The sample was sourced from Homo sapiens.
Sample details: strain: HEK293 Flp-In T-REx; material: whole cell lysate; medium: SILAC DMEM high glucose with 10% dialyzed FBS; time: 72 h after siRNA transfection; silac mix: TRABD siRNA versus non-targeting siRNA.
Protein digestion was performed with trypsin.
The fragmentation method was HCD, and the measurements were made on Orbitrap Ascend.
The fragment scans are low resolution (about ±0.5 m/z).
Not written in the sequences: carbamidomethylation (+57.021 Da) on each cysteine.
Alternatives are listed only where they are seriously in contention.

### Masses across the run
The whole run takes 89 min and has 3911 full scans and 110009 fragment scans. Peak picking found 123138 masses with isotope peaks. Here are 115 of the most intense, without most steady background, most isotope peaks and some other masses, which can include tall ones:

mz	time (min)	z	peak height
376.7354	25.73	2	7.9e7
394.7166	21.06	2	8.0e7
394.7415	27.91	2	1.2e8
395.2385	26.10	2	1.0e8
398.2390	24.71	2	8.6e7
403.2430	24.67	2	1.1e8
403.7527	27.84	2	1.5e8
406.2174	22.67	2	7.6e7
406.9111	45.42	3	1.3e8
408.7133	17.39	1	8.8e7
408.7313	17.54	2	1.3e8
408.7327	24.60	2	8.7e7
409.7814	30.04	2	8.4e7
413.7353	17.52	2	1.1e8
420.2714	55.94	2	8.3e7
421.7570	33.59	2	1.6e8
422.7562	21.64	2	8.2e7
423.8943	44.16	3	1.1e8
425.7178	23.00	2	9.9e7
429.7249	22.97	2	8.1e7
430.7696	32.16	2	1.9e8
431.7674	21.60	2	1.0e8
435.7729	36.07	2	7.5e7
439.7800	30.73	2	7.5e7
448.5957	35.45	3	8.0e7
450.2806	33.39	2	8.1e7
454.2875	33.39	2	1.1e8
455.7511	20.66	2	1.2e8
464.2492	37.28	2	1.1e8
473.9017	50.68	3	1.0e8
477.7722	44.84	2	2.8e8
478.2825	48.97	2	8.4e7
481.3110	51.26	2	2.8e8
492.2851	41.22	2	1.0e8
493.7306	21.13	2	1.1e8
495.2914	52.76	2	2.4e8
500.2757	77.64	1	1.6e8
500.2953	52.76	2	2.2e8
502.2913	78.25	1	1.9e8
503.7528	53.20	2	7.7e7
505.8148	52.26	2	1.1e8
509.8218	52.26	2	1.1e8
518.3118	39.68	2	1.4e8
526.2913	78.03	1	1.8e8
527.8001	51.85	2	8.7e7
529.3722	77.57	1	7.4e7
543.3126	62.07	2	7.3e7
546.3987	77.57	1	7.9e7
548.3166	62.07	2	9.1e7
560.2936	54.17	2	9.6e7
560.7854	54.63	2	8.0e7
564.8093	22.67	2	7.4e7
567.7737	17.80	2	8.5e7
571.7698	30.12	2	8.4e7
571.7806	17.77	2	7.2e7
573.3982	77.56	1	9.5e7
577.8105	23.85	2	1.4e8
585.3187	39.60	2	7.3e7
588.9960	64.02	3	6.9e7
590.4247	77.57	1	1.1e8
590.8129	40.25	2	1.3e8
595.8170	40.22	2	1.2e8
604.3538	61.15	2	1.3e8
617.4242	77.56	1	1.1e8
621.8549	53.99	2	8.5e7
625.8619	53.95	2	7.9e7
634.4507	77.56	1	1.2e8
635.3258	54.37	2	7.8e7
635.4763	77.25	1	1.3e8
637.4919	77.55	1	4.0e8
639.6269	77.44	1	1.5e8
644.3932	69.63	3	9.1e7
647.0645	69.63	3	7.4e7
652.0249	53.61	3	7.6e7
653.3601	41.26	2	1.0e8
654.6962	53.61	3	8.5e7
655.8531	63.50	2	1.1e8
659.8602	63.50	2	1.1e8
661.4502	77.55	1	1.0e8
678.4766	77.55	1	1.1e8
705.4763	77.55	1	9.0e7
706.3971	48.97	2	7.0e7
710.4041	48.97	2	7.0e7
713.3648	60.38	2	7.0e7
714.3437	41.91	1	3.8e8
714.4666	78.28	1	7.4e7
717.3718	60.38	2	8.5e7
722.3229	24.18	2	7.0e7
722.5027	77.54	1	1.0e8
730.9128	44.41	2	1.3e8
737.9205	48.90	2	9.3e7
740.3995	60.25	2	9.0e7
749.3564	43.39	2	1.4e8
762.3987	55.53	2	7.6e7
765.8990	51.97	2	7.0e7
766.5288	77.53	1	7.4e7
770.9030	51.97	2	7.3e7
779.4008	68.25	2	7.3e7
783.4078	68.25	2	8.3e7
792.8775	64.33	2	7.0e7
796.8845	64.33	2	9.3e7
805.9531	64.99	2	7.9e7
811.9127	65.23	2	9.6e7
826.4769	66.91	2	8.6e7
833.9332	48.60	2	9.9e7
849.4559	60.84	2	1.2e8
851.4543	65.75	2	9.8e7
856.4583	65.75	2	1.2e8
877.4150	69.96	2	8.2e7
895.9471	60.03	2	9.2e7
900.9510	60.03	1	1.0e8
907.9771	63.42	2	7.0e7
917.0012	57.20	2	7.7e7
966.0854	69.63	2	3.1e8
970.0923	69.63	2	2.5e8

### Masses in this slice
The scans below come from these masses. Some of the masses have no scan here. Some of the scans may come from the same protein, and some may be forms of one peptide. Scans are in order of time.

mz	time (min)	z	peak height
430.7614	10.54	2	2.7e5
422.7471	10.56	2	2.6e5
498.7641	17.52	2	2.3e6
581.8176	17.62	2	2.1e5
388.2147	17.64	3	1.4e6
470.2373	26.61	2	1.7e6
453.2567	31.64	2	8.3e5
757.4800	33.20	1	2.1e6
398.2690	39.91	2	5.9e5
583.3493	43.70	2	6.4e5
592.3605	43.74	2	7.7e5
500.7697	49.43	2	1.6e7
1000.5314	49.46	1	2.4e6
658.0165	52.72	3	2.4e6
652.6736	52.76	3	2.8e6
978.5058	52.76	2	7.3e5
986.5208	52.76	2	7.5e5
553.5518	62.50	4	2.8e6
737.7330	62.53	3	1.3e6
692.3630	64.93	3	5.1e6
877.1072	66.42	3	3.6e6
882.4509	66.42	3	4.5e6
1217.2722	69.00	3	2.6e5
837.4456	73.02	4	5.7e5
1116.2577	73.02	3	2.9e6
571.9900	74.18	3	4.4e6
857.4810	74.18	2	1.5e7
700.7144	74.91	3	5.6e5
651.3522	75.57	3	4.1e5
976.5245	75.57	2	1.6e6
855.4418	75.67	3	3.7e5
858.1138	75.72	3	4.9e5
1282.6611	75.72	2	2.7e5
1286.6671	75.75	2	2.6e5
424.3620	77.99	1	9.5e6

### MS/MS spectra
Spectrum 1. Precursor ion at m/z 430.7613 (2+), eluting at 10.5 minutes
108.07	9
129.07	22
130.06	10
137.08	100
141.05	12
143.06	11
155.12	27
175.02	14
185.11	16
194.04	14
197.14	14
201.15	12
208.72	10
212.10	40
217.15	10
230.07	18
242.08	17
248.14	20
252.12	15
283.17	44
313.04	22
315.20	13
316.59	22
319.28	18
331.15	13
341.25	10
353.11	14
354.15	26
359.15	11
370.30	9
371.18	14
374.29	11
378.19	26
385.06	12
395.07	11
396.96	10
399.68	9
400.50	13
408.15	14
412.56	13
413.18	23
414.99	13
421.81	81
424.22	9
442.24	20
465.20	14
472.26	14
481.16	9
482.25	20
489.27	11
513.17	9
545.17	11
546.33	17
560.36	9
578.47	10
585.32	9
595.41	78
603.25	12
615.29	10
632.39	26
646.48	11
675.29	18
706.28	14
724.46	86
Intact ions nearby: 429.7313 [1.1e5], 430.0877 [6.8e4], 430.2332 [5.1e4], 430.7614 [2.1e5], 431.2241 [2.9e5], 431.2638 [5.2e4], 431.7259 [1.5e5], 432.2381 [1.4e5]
Assigned peaks:
y1 +K(+8)	155.12
y2 +G	212.10
y3 +A	283.17
y4 +A	354.15
y5 +Q	482.25
y6 +L	595.41
y7 +E	724.46
y1-H2O	137.08
y5-NH3	465.20
b2-H2O	248.14
b4-H2O	489.27
b5-H2O	560.36
parent-H2O²⁺	421.81
Call: K(+8)ELQAAGK(+8) (confidence 99%)
Protein: Glucose-6-phosphate isomerase (GPI, P06744)

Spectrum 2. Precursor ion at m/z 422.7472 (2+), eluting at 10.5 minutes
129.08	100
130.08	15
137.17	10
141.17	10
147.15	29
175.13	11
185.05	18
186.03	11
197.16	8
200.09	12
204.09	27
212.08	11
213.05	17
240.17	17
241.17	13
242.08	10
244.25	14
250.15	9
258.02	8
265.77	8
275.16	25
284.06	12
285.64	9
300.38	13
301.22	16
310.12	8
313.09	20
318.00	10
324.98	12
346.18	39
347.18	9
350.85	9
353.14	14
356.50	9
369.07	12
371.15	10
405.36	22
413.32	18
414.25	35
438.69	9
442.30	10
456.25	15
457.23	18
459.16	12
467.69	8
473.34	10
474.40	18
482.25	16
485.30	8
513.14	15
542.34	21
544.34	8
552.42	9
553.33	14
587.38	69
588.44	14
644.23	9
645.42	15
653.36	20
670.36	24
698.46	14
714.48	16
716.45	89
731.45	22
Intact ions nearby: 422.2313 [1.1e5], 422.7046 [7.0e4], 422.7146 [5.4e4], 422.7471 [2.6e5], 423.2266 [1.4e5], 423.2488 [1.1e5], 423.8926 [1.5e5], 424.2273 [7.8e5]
Assigned peaks:
y1 +K	147.15
y2 +G	204.09
y3 +A	275.16
y4 +A	346.18
y5 +Q	474.40
y6 +L	587.38
y7 +E	716.45
b7	698.46
y1-H2O	129.08
y5-NH3	457.23
b2-H2O	240.17
b4-NH3	482.25
b5-NH3	553.33
y6+i	588.44
Call: KELQAAGK (confidence 99%)
Protein: Glucose-6-phosphate isomerase (GPI, P06744)

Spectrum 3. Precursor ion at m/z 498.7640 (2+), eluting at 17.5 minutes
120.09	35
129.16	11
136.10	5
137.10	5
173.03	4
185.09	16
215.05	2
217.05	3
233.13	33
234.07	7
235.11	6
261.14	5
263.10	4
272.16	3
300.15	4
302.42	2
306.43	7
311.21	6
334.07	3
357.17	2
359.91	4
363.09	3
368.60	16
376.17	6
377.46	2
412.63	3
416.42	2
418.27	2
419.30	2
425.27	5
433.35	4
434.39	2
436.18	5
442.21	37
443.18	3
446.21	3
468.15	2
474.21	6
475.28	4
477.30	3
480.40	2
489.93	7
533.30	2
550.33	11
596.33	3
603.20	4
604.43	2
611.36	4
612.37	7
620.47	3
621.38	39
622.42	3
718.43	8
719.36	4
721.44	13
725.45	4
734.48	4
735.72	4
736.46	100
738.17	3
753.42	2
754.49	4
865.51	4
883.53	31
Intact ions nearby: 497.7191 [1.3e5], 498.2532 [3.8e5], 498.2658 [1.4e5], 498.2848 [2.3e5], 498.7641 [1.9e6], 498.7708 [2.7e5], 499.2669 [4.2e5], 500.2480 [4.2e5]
Assigned peaks:
y1 +R(+10)	185.09
y2 +D	300.15
y3 +K(+8)	436.18
y4 +N	550.33
y5 +A	621.38
y6 +D	736.46
y6²⁺	368.60
y7 +F	883.53
y7²⁺	442.21
b2 +LF	261.14
b3 +D	376.17
y3-H2O	418.27
y6-H2O	718.43
y7-H2O	865.51
a2	233.13
imm F	120.09
y5+i	622.42
Call: LFDANK(+8)DR(+10) (confidence 99%)
Protein: Glucose-6-phosphate isomerase (GPI, P06744)

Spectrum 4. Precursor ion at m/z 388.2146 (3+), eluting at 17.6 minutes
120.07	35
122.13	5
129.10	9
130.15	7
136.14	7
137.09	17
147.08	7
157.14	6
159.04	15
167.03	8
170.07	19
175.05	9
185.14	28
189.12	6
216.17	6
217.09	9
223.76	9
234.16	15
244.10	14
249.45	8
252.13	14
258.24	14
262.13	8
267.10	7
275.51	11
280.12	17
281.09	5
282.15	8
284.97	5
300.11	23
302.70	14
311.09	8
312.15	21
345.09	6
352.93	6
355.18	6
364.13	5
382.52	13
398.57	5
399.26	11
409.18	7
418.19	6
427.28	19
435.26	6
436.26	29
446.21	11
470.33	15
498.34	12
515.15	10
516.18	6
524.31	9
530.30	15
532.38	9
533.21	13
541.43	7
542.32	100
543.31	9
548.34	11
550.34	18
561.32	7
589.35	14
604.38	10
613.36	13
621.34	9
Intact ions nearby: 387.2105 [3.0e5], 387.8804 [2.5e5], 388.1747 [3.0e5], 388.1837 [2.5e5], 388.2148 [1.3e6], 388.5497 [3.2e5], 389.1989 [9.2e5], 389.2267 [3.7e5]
Compared with scan 3, this peptide measures about 166.11 Da heavier. Recurring here: scan 3's y1, y2, y3, y4 and y5. Moved by the same mass: scan 3's b2 to 427.28 (b3 here), b3 to 542.32 (b4 here).
Assigned peaks:
y1 +R(+10)	185.14
y2 +D	300.11
y3 +K(+8)	436.26
y4 +N	550.34
y5 +A	621.34
b2 +R(+10)L	280.12
b3 +F	427.28
b4 +D	542.32
b5 +A	613.36
y2-H2O	282.15
b4-H2O	524.31
a3	399.26
parent-H2O³⁺	382.52
imm F	120.07
b4+i	543.31
Call: R(+10)LFDANK(+8)DR(+10) (confidence 99%)
Protein: Glucose-6-phosphate isomerase (GPI, P06744)

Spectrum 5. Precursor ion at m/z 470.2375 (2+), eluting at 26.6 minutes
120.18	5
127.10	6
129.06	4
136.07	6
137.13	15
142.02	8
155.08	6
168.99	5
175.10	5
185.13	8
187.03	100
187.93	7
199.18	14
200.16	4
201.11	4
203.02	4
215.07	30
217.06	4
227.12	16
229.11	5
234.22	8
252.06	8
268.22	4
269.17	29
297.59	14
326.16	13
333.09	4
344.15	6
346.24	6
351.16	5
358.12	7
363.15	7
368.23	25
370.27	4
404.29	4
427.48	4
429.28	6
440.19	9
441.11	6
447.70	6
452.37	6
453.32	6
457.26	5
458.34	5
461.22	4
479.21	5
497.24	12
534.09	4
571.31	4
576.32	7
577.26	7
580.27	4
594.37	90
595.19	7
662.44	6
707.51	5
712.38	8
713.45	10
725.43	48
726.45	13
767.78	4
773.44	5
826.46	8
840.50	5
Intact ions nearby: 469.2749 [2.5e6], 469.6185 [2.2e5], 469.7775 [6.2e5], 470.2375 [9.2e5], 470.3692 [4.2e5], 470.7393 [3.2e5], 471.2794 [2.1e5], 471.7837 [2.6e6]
Assigned peaks:
y1 +K(+8)	155.08
y2 +N	269.17
y3 +V	368.23
y4 +E	497.24
y5 +P	594.37
y5²⁺	297.59
y6 +M	725.43
b2 +DV	215.07
b3 +M	346.24
y1-H2O	137.13
y2-NH3	252.06
y3-NH3	351.16
y4-H2O	479.21
y5-H2O	576.32
y5-NH3	577.26
a2	187.03
y5+i	595.19
y6+i	726.45
Call: DVMPEVNK(+8) (confidence 99%)
Protein: Glucose-6-phosphate isomerase (GPI, P06744)

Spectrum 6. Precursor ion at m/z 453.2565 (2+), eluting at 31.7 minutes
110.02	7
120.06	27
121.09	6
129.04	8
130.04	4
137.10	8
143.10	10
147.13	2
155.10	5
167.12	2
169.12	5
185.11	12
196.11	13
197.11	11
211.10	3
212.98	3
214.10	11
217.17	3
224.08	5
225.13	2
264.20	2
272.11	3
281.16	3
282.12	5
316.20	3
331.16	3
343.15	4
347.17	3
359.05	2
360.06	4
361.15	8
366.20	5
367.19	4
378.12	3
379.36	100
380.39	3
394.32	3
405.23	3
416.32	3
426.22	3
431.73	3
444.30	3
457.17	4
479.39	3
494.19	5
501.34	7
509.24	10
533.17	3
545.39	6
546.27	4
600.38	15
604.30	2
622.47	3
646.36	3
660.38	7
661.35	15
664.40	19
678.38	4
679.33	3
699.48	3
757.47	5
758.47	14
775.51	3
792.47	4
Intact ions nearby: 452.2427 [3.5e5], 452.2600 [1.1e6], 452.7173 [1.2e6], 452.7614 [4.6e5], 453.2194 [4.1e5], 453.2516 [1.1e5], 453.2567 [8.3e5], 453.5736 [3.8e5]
Assigned peaks:
y1 +R(+10)	185.11
y3 +PP	379.36
y4 +D	494.19
y6 +GI	664.40
y1-H2O	167.12
y2-H2O	264.20
y6-H2O	646.36
b2-H2O	224.08
b3-H2O	281.16
b4-H2O	394.32
b5-H2O	509.24
a2	214.10
y3+i	380.39
Call: QIGIDPPR(+10) (confidence 99%)
Protein: 26S proteasome regulatory subunit 6B (PSMC4, P43686)

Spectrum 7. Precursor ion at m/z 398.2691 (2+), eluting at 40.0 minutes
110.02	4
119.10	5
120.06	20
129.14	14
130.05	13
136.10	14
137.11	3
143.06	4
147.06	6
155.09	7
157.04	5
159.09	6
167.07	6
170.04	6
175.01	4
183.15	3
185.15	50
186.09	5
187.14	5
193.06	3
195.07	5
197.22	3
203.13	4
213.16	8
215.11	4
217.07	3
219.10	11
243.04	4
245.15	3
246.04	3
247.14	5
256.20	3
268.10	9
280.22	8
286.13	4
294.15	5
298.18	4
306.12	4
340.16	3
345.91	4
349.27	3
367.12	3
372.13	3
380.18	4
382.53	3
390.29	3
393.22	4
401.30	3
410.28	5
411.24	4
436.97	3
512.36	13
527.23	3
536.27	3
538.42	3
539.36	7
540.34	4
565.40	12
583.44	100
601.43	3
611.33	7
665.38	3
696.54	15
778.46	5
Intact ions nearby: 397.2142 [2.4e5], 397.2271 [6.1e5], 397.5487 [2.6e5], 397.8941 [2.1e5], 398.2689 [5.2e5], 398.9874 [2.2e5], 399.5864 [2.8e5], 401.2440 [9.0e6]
Assigned peaks:
y2 +LR(+10)	298.18
y4 +TL	512.36
y5 +A	583.44
y6 +I	696.54
b2 +VI	213.16
y2-H2O	280.22
y5-H2O	565.40
b2-H2O	195.07
a3	256.20
y1 or a2	185.15
Call: VIATLLR(+10) (confidence 95%)
Protein: Lipopolysaccharide-responsive and beige-like anchor protein (LRBA, P50851) (or a close relative)

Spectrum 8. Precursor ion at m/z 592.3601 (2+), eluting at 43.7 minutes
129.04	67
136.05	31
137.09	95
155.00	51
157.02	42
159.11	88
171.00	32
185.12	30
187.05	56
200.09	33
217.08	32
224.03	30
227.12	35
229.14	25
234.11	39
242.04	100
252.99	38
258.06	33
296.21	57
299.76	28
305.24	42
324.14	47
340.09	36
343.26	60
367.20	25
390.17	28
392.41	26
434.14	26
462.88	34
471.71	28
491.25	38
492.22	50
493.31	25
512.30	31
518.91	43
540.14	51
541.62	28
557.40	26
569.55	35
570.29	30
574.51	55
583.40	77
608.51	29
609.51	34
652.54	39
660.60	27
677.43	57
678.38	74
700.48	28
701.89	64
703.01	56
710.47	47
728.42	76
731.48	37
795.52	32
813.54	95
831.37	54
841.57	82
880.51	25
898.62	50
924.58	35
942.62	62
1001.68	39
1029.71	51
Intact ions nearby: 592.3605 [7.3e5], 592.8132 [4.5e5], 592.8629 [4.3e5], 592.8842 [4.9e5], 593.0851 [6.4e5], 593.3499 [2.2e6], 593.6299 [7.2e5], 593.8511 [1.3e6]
Assigned peaks:
y1 +K(+8)	155.00
y2 +S	242.04
y3 +T	343.26
y5 +TI	557.40
b6	728.42
b7 +I	841.57
b8 +T	942.62
b8²⁺	471.71
b9 +S	1029.71
y1-H2O	137.09
y2-H2O	224.03
a6	700.48
parent-H2O²⁺	583.40
Call: R(+10)LIFSTITSK(+8) (confidence 99%)
Protein: 26S proteasome regulatory subunit 6B (PSMC4, P43686)

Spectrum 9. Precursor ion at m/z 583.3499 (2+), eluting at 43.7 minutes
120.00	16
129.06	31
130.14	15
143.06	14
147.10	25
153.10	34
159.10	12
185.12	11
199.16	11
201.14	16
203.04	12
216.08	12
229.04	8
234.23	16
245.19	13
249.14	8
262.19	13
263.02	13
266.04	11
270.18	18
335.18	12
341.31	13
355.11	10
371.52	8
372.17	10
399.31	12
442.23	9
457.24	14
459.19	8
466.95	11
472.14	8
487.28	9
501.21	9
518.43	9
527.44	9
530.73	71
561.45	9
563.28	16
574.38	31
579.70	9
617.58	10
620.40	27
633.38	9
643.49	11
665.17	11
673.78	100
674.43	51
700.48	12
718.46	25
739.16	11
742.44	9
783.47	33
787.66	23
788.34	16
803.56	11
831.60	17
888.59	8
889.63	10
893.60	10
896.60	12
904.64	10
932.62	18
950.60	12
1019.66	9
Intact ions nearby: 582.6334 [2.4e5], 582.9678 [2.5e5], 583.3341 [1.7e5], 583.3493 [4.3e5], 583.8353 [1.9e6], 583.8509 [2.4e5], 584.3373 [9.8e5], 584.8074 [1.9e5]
Assigned peaks:
y1 +K	147.10
y2 +S	234.23
y3 +T	335.18
y7	783.47
y8 +I	896.60
b2 +RL	270.18
b6	718.46
b7 +I	831.60
b8 +T	932.62
b9 +S	1019.66
b6-H2O	700.48
a8	904.64
a1 or y1-H2O	129.06
parent-H2O²⁺	574.38
imm F	120.00
Call: RLIFSTITSK (confidence 99%)
Protein: 26S proteasome regulatory subunit 6B (PSMC4, P43686)

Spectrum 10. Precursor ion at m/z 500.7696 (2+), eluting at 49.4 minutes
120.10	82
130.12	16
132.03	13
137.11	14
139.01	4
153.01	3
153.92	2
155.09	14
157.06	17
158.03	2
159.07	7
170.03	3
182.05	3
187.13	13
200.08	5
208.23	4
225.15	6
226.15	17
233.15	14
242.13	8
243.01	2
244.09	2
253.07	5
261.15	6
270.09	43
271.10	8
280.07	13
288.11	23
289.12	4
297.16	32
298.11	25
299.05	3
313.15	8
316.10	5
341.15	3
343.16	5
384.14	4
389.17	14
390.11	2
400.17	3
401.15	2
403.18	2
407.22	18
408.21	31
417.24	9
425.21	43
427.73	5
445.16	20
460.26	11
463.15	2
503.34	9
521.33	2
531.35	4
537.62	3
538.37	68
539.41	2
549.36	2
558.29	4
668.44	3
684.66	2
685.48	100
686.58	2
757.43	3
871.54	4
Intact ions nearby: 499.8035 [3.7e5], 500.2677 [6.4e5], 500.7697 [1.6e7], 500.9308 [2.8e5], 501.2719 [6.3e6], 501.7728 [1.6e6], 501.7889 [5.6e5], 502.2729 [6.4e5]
Assigned peaks:
y1 +K(+8)	155.09
y2 +A	226.15
y3 +A	297.16
y4 +Q	425.21
y5 +L	538.37
y5²⁺	270.09
y6 +F	685.48
y6²⁺	343.16
y7 +W	871.54
b2 +EW	316.10
b3 +F	463.15
y1-H2O	137.11
y2-H2O	208.23
y3-NH3	280.07
y4-H2O	407.22
y4-NH3	408.21
y5-NH3	521.33
y6-NH3	668.44
b3-H2O	445.16
b4-H2O	558.29
b6-H2O	757.43
a2	288.11
imm F	120.10
imm W	159.07
y5+i	539.41
y6+i	686.58
Call: EWFLQAAK(+8) (confidence 99%)
Protein: Glucose-6-phosphate isomerase (GPI, P06744)

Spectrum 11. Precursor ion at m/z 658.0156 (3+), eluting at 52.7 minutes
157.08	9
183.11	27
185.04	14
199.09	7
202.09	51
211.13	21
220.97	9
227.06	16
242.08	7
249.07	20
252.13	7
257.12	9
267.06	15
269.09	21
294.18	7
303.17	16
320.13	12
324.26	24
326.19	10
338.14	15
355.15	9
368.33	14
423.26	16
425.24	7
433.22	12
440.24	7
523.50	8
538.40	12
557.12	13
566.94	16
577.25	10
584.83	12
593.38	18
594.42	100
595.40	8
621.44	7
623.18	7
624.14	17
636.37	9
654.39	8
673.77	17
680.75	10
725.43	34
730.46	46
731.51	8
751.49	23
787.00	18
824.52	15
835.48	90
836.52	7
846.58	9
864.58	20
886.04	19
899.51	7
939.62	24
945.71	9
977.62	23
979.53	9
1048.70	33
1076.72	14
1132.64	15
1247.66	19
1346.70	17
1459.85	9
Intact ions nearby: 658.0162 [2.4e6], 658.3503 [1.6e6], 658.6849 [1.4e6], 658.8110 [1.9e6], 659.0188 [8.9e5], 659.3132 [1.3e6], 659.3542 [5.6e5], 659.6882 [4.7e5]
Compared with scan 5, this peptide measures about 1032.56 Da heavier. The peaks in common include scan 5's y2, y3 and y5.
Assigned peaks:
y2 +NK(+8)	269.09
y3 +V	368.33
y4²⁺ +E	249.07
y5 +P	594.42
y7 +VM	824.52
y8 +D	939.62
y9²⁺ +K(+8)	538.40
y10 +G	1132.64
y10²⁺	566.94
y12 +VD	1346.70
y12²⁺	673.77
y13 +L	1459.85
y13²⁺	730.46
y14²⁺ +I	787.00
y15²⁺ +P	835.48
y16²⁺ +T	886.04
b2 +SN	202.09
b3 +T	303.17
b5²⁺ +PI	257.12
y2-NH3	252.13
y5-NH3	577.25
b2-NH3	185.04
b9-H2O²⁺	440.24
y11²⁺ or b12²⁺	624.14
y6 or b7	725.43
y11 or b12	1247.66
y5+i	595.40
Call: SNTPILVDGK(+8)DVMPEVNK(+8) (confidence 99%)
Protein: Glucose-6-phosphate isomerase (GPI, P06744)

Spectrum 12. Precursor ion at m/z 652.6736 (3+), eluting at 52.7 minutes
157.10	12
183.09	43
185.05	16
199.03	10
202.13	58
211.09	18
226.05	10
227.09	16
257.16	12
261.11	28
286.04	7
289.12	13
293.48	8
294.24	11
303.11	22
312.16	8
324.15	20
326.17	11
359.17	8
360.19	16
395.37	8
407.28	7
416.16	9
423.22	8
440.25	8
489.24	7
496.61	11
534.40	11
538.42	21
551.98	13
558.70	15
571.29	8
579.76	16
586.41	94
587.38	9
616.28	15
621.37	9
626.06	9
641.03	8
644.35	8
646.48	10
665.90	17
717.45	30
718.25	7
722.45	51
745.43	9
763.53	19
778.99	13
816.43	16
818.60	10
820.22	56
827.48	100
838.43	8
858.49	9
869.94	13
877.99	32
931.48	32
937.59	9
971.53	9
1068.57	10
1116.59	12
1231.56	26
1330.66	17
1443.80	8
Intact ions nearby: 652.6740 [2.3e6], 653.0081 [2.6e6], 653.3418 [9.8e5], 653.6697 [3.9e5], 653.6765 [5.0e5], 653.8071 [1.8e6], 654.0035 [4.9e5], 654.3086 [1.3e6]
Relative to scan 11, the neutral mass is about 16.03 Da lighter. Recurring here: that scan's b2, b3 and b5²⁺. Moved by the same mass, divided by the ion's charge: that scan's y10 to 1116.59, y10²⁺ to 558.70, y12 to 1330.66, y12²⁺ to 665.90, y13 to 1443.80.
Assigned peaks:
y2 +NK	261.11
y3 +V	360.19
y4 +E	489.24
y5 +P	586.41
y5²⁺	293.48
y6 +M	717.45
y6²⁺	359.17
y7 +V	816.43
y8 +D	931.48
y10 +GK	1116.59
y10²⁺	558.70
y11 +D	1231.56
y11²⁺	616.28
y12 +V	1330.66
y12²⁺	665.90
y13 +L	1443.80
y13²⁺	722.45
y14²⁺ +I	778.99
y15²⁺ +P	827.48
y15³⁺	551.98
y16²⁺ +T	877.99
b2 +SN	202.13
b3 +T	303.11
b5²⁺ +PI	257.16
b11²⁺	571.29
y15-H2O²⁺	818.60
b2-NH3	185.05
b3-NH3	286.04
b9-H2O²⁺	440.25
y5+i	587.38
y6+i	718.25
Call: SNTPILVDGKDVMPEVNK (confidence 99%)
Protein: Glucose-6-phosphate isomerase (GPI, P06744)

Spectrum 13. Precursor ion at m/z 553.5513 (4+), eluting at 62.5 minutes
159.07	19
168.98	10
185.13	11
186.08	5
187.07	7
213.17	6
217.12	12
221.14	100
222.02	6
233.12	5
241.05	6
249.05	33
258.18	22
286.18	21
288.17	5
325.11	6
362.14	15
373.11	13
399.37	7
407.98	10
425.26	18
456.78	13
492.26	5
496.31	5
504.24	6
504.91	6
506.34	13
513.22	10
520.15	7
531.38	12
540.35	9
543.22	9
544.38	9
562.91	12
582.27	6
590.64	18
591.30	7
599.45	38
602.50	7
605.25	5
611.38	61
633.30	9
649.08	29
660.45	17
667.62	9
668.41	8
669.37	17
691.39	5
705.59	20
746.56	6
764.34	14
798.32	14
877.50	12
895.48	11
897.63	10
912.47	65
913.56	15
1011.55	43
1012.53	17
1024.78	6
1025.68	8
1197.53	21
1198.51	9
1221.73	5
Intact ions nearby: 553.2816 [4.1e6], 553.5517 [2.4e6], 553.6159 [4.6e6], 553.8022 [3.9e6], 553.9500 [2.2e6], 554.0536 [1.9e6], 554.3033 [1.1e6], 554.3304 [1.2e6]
Assigned peaks:
y4	531.38
y7 +TQH	897.63
y8 +Q	1025.68
y9²⁺ +V	562.91
y10 +P	1221.73
y10²⁺	611.38
y10³⁺	407.98
y13²⁺ +FLI	798.32
b6	764.34
b7 +L	877.50
b9²⁺ +IP	544.38
y10-H2O²⁺	602.50
b11-H2O²⁺	649.08
a2	217.12
y8²⁺ or y4-H2O	513.22
Call: MIPCDFLIPVQTQHPIR(+10)K(+8) (confidence 99%)
Protein: Glucose-6-phosphate isomerase (GPI, P06744)

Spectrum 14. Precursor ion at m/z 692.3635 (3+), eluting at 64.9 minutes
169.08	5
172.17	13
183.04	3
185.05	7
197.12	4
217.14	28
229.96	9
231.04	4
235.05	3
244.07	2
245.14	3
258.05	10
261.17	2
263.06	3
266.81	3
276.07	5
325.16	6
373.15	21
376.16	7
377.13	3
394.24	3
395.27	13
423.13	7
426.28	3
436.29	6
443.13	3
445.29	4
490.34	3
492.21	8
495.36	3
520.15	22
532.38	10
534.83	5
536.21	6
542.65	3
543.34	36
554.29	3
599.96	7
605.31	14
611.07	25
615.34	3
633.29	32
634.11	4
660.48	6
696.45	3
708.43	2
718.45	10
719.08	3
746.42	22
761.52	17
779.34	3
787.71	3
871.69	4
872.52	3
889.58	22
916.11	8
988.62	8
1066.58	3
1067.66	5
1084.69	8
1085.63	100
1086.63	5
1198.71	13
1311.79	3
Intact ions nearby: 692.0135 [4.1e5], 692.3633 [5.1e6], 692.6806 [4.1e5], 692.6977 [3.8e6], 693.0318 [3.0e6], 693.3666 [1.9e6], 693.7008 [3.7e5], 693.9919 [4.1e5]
Against scan 13, the neutral mass is about 136.11 Da lighter. Shifted by that mass, divided by the ion's charge: that scan's y4 to 395.27 (y3 here), y7 to 761.52 (y6 here), y10 to 1085.63 (y9 here), y10²⁺ to 543.34 (y9²⁺ here).
Assigned peaks:
y1 +R(+10)	185.05
y3 +PI	395.27
y4 +H	532.38
y4²⁺	266.81
y5 +Q	660.48
y6 +T	761.52
y7²⁺ +Q	445.29
y8 +V	988.62
y9 +P	1085.63
y9²⁺	543.34
y10 +I	1198.71
y10²⁺	599.96
y11 +L	1311.79
y13²⁺ +DF	787.71
y15²⁺ +PC	916.11
y15³⁺	611.07
b2 +MI	245.14
b12²⁺	708.43
y9-H2O	1067.66
b6-H2O	746.42
a2	217.14
y15-H2O³⁺ or y15-NH3³⁺	605.31
y7 or b15²⁺	889.58
y9+i	1086.63
Call: MIPCDFLIPVQTQHPIR(+10) (confidence 99%)
Protein: Glucose-6-phosphate isomerase (GPI, P06744)

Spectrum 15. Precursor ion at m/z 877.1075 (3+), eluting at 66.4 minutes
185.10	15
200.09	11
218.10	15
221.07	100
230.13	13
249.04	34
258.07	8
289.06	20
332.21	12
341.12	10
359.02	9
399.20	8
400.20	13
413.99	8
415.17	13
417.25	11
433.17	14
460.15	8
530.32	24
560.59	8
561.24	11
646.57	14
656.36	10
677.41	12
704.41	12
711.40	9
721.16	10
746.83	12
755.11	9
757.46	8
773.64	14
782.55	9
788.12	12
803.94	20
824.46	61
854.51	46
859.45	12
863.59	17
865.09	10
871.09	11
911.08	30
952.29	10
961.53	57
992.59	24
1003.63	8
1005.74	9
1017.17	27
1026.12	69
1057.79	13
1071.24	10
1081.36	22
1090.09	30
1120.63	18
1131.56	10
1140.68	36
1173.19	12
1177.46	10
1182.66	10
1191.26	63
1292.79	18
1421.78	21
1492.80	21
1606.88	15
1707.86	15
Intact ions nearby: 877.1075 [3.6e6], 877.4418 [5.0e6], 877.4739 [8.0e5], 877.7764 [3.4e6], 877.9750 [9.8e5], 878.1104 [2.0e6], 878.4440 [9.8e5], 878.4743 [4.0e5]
Assigned peaks:
y2 +AK	218.10
y3 +A	289.06
y4 +Q	417.25
y5 +L	530.32
y6 +F	677.41
y7 +W	863.59
y8 +E	992.59
y9 +K	1120.63
y11 +TA	1292.79
y12 +E	1421.78
y12²⁺	711.40
y13 +A	1492.80
y14 +N	1606.88
y14²⁺	803.94
y15 +T	1707.86
y15²⁺	854.51
y16²⁺ +I	911.08
y17²⁺ +T	961.53
y18²⁺ +E	1026.12
y19²⁺ +Q	1090.09
y20²⁺ +T	1140.68
y21²⁺ +T	1191.26
b2 +TF	249.04
y4-H2O	399.20
y4-NH3	400.20
y18-H2O²⁺	1017.17
b3-H2O	332.21
b4-H2O	433.17
a2	221.07
b5-H2O or y9²⁺	561.24
y13²⁺ or b14-H2O²⁺	746.83
parent-H2O³⁺	871.09
Call: TFTTQETITNAETAKEWFLQAAK (confidence 99%)
Protein: Glucose-6-phosphate isomerase (GPI, P06744)

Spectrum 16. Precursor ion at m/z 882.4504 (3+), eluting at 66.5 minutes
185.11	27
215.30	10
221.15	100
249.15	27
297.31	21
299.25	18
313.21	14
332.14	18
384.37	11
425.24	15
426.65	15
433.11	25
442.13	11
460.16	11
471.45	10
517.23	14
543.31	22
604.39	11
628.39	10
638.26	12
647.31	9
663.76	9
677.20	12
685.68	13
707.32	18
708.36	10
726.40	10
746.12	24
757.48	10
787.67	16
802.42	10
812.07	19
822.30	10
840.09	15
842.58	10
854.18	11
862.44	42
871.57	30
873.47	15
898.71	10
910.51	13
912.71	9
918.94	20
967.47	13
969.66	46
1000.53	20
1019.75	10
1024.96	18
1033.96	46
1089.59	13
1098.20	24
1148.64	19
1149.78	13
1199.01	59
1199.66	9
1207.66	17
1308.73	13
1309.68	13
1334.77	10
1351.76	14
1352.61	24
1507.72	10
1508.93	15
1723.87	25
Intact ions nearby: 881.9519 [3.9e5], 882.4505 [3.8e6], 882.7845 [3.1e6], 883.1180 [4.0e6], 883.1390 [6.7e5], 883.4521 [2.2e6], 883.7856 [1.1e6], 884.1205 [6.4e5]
Compared with scan 15, this peptide measures about 16.03 Da heavier. The peaks in common include that scan's b2. Moved by the same mass, divided by the ion's charge: scan 15's y11 to 1308.73, y13 to 1508.93, y14²⁺ to 812.07, y15 to 1723.87, y15²⁺ to 862.44.
Assigned peaks:
y3 +AAK(+8)	297.31
y4 +Q	425.24
y7 +WFL	871.57
y8 +E	1000.53
y10 +AK(+8)	1207.66
y10²⁺	604.39
y11 +T	1308.73
y13 +AE	1508.93
y14²⁺ +N	812.07
y15 +T	1723.87
y15²⁺	862.44
y16²⁺ +I	918.94
y17²⁺ +T	969.66
y18²⁺ +E	1033.96
y19²⁺ +Q	1098.20
y20²⁺ +T	1148.64
y21²⁺ +T	1199.01
b2 +TF	249.15
b3-H2O	332.14
a2	221.15
y11+i	1309.68
Call: TFTTQETITNAETAK(+8)EWFLQAAK(+8) (confidence 99%)
Protein: Glucose-6-phosphate isomerase (GPI, P06744)

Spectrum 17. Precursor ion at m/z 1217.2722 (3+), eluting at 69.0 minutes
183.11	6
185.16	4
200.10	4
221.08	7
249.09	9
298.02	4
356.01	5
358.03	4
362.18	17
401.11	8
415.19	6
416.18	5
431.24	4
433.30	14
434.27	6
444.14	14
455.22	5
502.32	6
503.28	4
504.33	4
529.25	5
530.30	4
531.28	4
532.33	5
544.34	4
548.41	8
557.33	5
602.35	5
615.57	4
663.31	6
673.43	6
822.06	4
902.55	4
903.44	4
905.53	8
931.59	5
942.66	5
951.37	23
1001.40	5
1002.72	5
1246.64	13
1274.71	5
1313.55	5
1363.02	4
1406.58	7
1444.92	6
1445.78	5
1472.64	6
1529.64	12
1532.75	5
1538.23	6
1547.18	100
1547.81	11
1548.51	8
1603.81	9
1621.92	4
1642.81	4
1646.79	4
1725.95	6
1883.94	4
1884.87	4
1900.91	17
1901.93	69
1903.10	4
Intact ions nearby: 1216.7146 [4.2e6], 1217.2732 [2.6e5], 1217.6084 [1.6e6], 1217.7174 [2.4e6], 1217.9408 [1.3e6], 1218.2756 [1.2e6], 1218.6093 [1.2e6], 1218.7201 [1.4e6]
Assigned peaks:
y1 +R(+10)	185.16
y4 +LYS	548.41
y5 +D	663.31
y7 +LE	905.53
y10 +PED	1246.64
y12 +PE	1472.64
y13 +G	1529.64
y14 +L	1642.81
y23²⁺	1313.55
y25²⁺ +SV	1406.58
y28²⁺ +PAL	1547.18
y31²⁺ +DEI	1725.95
b2 +AQ	200.10
b4 +DE	444.14
b5 +I	557.33
y4-NH3	531.28
y28-H2O²⁺	1538.23
b2-NH3	183.11
b3-NH3	298.02
a5	529.25
b15 or y29²⁺	1603.81
Call: AQDEIPALSVSR(+10)PQTGLSFLGPEPEDLEDLYSR(+10) (confidence 90%)
Protein: 26S proteasome regulatory subunit 6B (PSMC4, P43686)

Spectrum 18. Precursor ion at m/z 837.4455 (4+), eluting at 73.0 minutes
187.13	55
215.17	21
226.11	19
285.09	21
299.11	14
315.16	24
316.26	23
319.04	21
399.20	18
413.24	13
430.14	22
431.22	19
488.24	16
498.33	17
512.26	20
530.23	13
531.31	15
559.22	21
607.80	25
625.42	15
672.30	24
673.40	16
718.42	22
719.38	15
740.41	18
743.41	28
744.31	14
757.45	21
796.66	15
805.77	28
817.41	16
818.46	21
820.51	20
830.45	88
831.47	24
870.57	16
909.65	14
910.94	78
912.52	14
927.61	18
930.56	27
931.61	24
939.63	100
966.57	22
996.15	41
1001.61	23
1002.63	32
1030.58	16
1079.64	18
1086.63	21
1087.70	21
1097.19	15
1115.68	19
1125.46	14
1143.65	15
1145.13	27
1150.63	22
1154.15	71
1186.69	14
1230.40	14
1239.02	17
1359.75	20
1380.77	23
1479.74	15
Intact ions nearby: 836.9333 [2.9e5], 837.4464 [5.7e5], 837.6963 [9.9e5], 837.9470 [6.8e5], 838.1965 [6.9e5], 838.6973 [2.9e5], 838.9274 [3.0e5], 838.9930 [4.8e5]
Assigned peaks:
y8	830.45
y9 +K(+8)	966.57
y10 +L	1079.64
y11 +A	1150.63
y13 +TE	1380.77
y14 +V	1479.74
y17²⁺ +PLM	910.94
y17³⁺	607.80
y18²⁺ +G	939.63
y19²⁺ +L	996.15
y21²⁺ +SD	1097.19
y23²⁺ +GG	1154.15
b2 +TI	215.17
b5 +TDV	530.23
b7 +IN	757.45
b8 +I	870.57
b9 +G	927.61
y18-H2O²⁺	930.56
y23-H2O²⁺	1145.13
b4-H2O	413.24
b6-H2O	625.42
a2	187.13
b7-NH3 or y14²⁺	740.41
y8+i	831.47
Call: TITDVINIGIGGSDLGPLMVTEALK(+8)PYSSGGPR(+10) (confidence 99%)
Protein: Glucose-6-phosphate isomerase (GPI, P06744)

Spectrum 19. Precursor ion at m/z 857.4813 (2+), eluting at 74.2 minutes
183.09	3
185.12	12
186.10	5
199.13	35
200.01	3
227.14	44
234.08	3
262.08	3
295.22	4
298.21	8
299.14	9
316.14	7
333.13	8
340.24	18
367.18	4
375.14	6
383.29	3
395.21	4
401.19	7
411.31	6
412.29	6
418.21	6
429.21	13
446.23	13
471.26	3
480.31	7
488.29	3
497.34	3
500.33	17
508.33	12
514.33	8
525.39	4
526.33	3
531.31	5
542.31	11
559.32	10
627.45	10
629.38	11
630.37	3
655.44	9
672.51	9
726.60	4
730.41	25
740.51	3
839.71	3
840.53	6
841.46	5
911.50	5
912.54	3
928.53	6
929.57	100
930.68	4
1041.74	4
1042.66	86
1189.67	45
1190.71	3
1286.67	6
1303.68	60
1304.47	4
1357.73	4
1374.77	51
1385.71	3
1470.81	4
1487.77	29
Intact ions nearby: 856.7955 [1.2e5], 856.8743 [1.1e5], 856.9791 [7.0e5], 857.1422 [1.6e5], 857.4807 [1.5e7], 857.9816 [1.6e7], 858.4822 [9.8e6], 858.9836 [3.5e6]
Assigned peaks:
y1 +R(+10)	185.12
y2 +M	316.14
y3 +L	429.21
y4 +A	500.33
y5 +E	629.38
y6 +T	730.41
y8 +AQ	929.57
y9 +L	1042.66
y10 +F	1189.67
y11 +N	1303.68
y12 +A	1374.77
y13 +L	1487.77
b2 +IL	227.14
b3 +L	340.24
b5 +AN	525.39
b6 +F	672.51
y2-H2O	298.21
y2-NH3	299.14
y3-NH3	412.29
y7-H2O	840.53
y8-H2O	911.50
y11-NH3	1286.67
y12-NH3	1357.73
y13-NH3	1470.81
b5-NH3	508.33
b6-NH3	655.44
a2	199.13
a4	383.29
a5	497.34
y5+i	630.37
y8+i	930.68
y10+i	1190.71
Call: ILLANFLAQTEALMR(+10) (confidence 99%)
Protein: Glucose-6-phosphate isomerase (GPI, P06744)

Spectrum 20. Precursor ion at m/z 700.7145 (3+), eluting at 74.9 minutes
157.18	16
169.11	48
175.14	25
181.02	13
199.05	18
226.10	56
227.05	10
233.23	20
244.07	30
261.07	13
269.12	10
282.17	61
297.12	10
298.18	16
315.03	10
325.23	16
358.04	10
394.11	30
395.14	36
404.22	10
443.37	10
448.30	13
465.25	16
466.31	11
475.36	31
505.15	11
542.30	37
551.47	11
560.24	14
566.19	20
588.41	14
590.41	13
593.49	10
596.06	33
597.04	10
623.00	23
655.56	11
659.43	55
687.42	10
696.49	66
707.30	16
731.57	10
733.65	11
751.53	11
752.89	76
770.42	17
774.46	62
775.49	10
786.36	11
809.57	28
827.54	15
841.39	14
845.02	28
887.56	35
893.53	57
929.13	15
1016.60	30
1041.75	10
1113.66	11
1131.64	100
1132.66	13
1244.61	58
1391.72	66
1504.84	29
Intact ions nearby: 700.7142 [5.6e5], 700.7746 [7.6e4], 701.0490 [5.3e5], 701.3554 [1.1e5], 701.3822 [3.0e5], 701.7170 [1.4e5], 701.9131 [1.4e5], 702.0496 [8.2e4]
Assigned peaks:
y1 +R	175.14
y3 +TK	404.22
y4 +A	475.36
y5 +I	588.41
y6 +A	659.43
y7 +D	774.46
y8 +I	887.56
y9 +E	1016.60
y10 +D	1131.64
y10²⁺	566.19
y11 +I	1244.61
y11²⁺	623.00
y12 +F	1391.72
y12²⁺	696.49
y13 +I	1504.84
y13²⁺	752.89
y14²⁺ +I	809.57
y15²⁺ +A	845.02
y16²⁺ +P	893.53
y16³⁺	596.06
y17²⁺ +A	929.13
b2 +EN	244.07
b3 +A	315.03
y1-H2O	157.18
y12-H2O²⁺	687.42
b2-H2O	226.10
b3-H2O	297.12
b3-NH3	298.18
b4-H2O	394.11
b4-NH3	395.14
b5-H2O	465.25
y7+i	775.49
y10+i	1132.66
Call: ENAPAIIFIDEIDAIATKR (confidence 99%)
Protein: 26S proteasome regulatory subunit 6B (PSMC4, P43686)

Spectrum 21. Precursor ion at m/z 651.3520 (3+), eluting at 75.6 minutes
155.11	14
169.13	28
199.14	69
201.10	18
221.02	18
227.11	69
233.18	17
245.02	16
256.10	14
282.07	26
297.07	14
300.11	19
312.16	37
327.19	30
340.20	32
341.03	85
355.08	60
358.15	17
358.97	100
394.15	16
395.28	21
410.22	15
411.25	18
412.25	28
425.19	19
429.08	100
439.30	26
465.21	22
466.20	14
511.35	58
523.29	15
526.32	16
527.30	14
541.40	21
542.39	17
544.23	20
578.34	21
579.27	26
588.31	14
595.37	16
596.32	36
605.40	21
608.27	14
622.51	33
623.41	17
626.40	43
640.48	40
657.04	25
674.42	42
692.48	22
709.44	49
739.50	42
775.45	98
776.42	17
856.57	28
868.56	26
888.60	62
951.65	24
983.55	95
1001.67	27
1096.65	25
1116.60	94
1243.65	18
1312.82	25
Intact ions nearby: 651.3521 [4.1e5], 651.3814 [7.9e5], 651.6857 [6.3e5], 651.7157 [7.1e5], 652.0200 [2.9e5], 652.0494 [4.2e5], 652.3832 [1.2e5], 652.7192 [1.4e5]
Against scan 20, the neutral mass is about 148.09 Da lighter. Moved by the same mass: that scan's y4 to 327.19 (y3 here), y6 to 511.35 (y5 here), y7 to 626.40 (y6 here), y8 to 739.50 (y7 here), y9 to 868.56 (y8 here).
Assigned peaks:
y1 +K(+8)	155.11
y3 +AT	327.19
y5 +AI	511.35
y6 +D	626.40
y7 +I	739.50
y8 +E	868.56
y9 +D	983.55
y10 +I	1096.65
y11 +F	1243.65
y11²⁺	622.51
b4	412.25
b6 +AI	596.32
b7 +I	709.44
b8 +F	856.57
b2-NH3	227.11
b3-H2O	297.07
b4-H2O	394.15
b4-NH3	395.28
b5-H2O	465.21
b6-H2O	578.34
b6-NH3	579.27
b7-NH3	692.48
y2 or y5²⁺	256.10
Call: ENAPAIIFIDEIDAIATK(+8) (confidence 99%)
Protein: 26S proteasome regulatory subunit 6B (PSMC4, P43686)

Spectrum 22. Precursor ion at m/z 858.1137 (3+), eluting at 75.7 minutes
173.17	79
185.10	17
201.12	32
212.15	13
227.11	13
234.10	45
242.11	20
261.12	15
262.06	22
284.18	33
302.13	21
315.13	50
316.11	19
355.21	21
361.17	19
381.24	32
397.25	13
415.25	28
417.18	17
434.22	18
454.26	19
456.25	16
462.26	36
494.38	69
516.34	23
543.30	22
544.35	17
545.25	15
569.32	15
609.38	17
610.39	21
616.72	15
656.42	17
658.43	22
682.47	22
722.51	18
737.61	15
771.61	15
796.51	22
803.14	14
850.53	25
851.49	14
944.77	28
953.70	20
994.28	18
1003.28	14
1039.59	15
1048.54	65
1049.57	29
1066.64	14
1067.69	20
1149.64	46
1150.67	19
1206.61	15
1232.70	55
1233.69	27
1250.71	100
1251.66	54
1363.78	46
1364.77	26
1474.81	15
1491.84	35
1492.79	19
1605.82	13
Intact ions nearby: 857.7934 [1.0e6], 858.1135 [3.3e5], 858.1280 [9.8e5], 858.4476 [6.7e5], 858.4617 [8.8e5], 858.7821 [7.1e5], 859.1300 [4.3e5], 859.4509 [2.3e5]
Assigned peaks:
y2 +GK(+8)	212.15
y4 +EL	454.26
y6 +GV	610.39
y7 +W	796.51
y9 +DQ	1039.59
b2 +IF	261.12
b6	658.43
b7 +I	771.61
Call: IFVQGIIWDINSFDQWGVELGK(+8) (confidence 90%)
Protein: Glucose-6-phosphate isomerase (GPI, P06744)

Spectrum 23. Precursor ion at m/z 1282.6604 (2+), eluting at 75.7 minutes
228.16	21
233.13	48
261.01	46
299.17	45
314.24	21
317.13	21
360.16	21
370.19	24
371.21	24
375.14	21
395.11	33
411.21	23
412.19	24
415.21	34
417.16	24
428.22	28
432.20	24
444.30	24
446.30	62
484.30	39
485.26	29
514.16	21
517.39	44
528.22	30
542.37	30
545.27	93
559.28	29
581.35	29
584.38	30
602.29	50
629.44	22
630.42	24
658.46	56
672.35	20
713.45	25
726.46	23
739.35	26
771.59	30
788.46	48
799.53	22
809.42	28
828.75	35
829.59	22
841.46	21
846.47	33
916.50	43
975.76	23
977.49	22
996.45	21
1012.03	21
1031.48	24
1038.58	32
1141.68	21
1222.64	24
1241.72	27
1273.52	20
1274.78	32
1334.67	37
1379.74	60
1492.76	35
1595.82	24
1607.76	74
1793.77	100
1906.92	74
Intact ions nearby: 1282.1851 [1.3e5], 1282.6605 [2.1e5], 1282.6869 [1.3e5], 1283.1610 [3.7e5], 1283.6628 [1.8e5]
Compared with scan 22, this peptide measures about 8.01 Da lighter. Recurring here: scan 22's b2, b6 and b7. Shifted by that mass: that scan's y4 to 446.30, y6 to 602.29, y7 to 788.46, y9 to 1031.48.
Assigned peaks:
y3 +LGK	317.13
y4 +E	446.30
y6 +GV	602.29
y7 +W	788.46
y8 +Q	916.50
y9 +D	1031.48
y12 +NSF	1379.74
y13 +I	1492.76
y14 +D	1607.76
y15 +W	1793.77
y16 +I	1906.92
b2 +IF	261.01
b3 +V	360.16
b6 +QGI	658.46
b7 +I	771.59
y3-H2O	299.17
y4-H2O	428.22
b5-NH3	528.22
a2	233.13
a6	630.42
y5 or b5	545.27
parent-H2O²⁺	1273.52
Call: IFVQGIIWDINSFDQWGVELGK (confidence 99%)
Protein: Glucose-6-phosphate isomerase (GPI, P06744)

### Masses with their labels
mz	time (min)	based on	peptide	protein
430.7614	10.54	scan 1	K(+8)ELQAAGK(+8)	GPI
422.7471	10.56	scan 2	KELQAAGK	GPI
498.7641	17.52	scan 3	LFDANK(+8)DR(+10)	GPI
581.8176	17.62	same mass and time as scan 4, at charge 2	R(+10)LFDANK(+8)DR(+10)	GPI
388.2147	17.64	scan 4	R(+10)LFDANK(+8)DR(+10)	GPI
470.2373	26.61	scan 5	DVMPEVNK(+8)	GPI
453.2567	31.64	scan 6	QIGIDPPR(+10)	PSMC4
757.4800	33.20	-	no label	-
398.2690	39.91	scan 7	VIATLLR(+10)	LRBA (or a close relative)
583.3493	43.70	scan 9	RLIFSTITSK	PSMC4
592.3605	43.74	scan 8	R(+10)LIFSTITSK(+8)	PSMC4
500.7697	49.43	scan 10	EWFLQAAK(+8)	GPI
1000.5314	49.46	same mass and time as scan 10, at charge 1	EWFLQAAK(+8)	GPI
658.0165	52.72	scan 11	SNTPILVDGK(+8)DVMPEVNK(+8)	GPI
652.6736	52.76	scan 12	SNTPILVDGKDVMPEVNK	GPI
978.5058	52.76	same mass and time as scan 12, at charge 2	SNTPILVDGKDVMPEVNK	GPI
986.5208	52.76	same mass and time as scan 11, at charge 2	SNTPILVDGK(+8)DVMPEVNK(+8)	GPI
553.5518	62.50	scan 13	MIPCDFLIPVQTQHPIR(+10)K(+8)	GPI
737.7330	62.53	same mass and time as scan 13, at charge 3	MIPCDFLIPVQTQHPIR(+10)K(+8)	GPI
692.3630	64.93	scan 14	MIPCDFLIPVQTQHPIR(+10)	GPI
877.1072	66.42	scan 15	TFTTQETITNAETAKEWFLQAAK	GPI
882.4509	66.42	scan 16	TFTTQETITNAETAK(+8)EWFLQAAK(+8)	GPI
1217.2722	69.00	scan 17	AQDEIPALSVSR(+10)PQTGLSFLGPEPEDLEDLYSR(+10)	PSMC4
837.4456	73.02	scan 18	TITDVINIGIGGSDLGPLMVTEALK(+8)PYSSGGPR(+10)	GPI
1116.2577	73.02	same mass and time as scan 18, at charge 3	TITDVINIGIGGSDLGPLMVTEALK(+8)PYSSGGPR(+10)	GPI
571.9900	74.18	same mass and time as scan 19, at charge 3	ILLANFLAQTEALMR(+10)	GPI
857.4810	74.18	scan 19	ILLANFLAQTEALMR(+10)	GPI
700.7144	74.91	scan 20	ENAPAIIFIDEIDAIATKR	PSMC4
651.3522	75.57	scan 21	ENAPAIIFIDEIDAIATK(+8)	PSMC4
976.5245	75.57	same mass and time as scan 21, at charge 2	ENAPAIIFIDEIDAIATK(+8)	PSMC4
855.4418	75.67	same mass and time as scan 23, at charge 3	IFVQGIIWDINSFDQWGVELGK	GPI
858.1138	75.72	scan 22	IFVQGIIWDINSFDQWGVELGK(+8)	GPI
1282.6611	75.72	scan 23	IFVQGIIWDINSFDQWGVELGK	GPI
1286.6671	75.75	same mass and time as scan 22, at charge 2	IFVQGIIWDINSFDQWGVELGK(+8)	GPI
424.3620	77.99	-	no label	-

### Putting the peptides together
- Scans 1, 2, 3, 4, 5, 10, 11, 12, 13, 14, 15, 16, 18, 19, 22 and 23: 12 peptides of Glucose-6-phosphate isomerase (GPI, P06744). These scans cover residues 28-36, 107-124, 148-180, 212-234, 401-418, 424-438, 447-454 and 498-519 of its 558 residues.
- Scans 6, 8, 9, 17, 20 and 21: 5 peptides of 26S proteasome regulatory subunit 6B (PSMC4, P43686). These scans cover residues 11-43, 193-200, 256-274 and 342-351 of its 418 residues.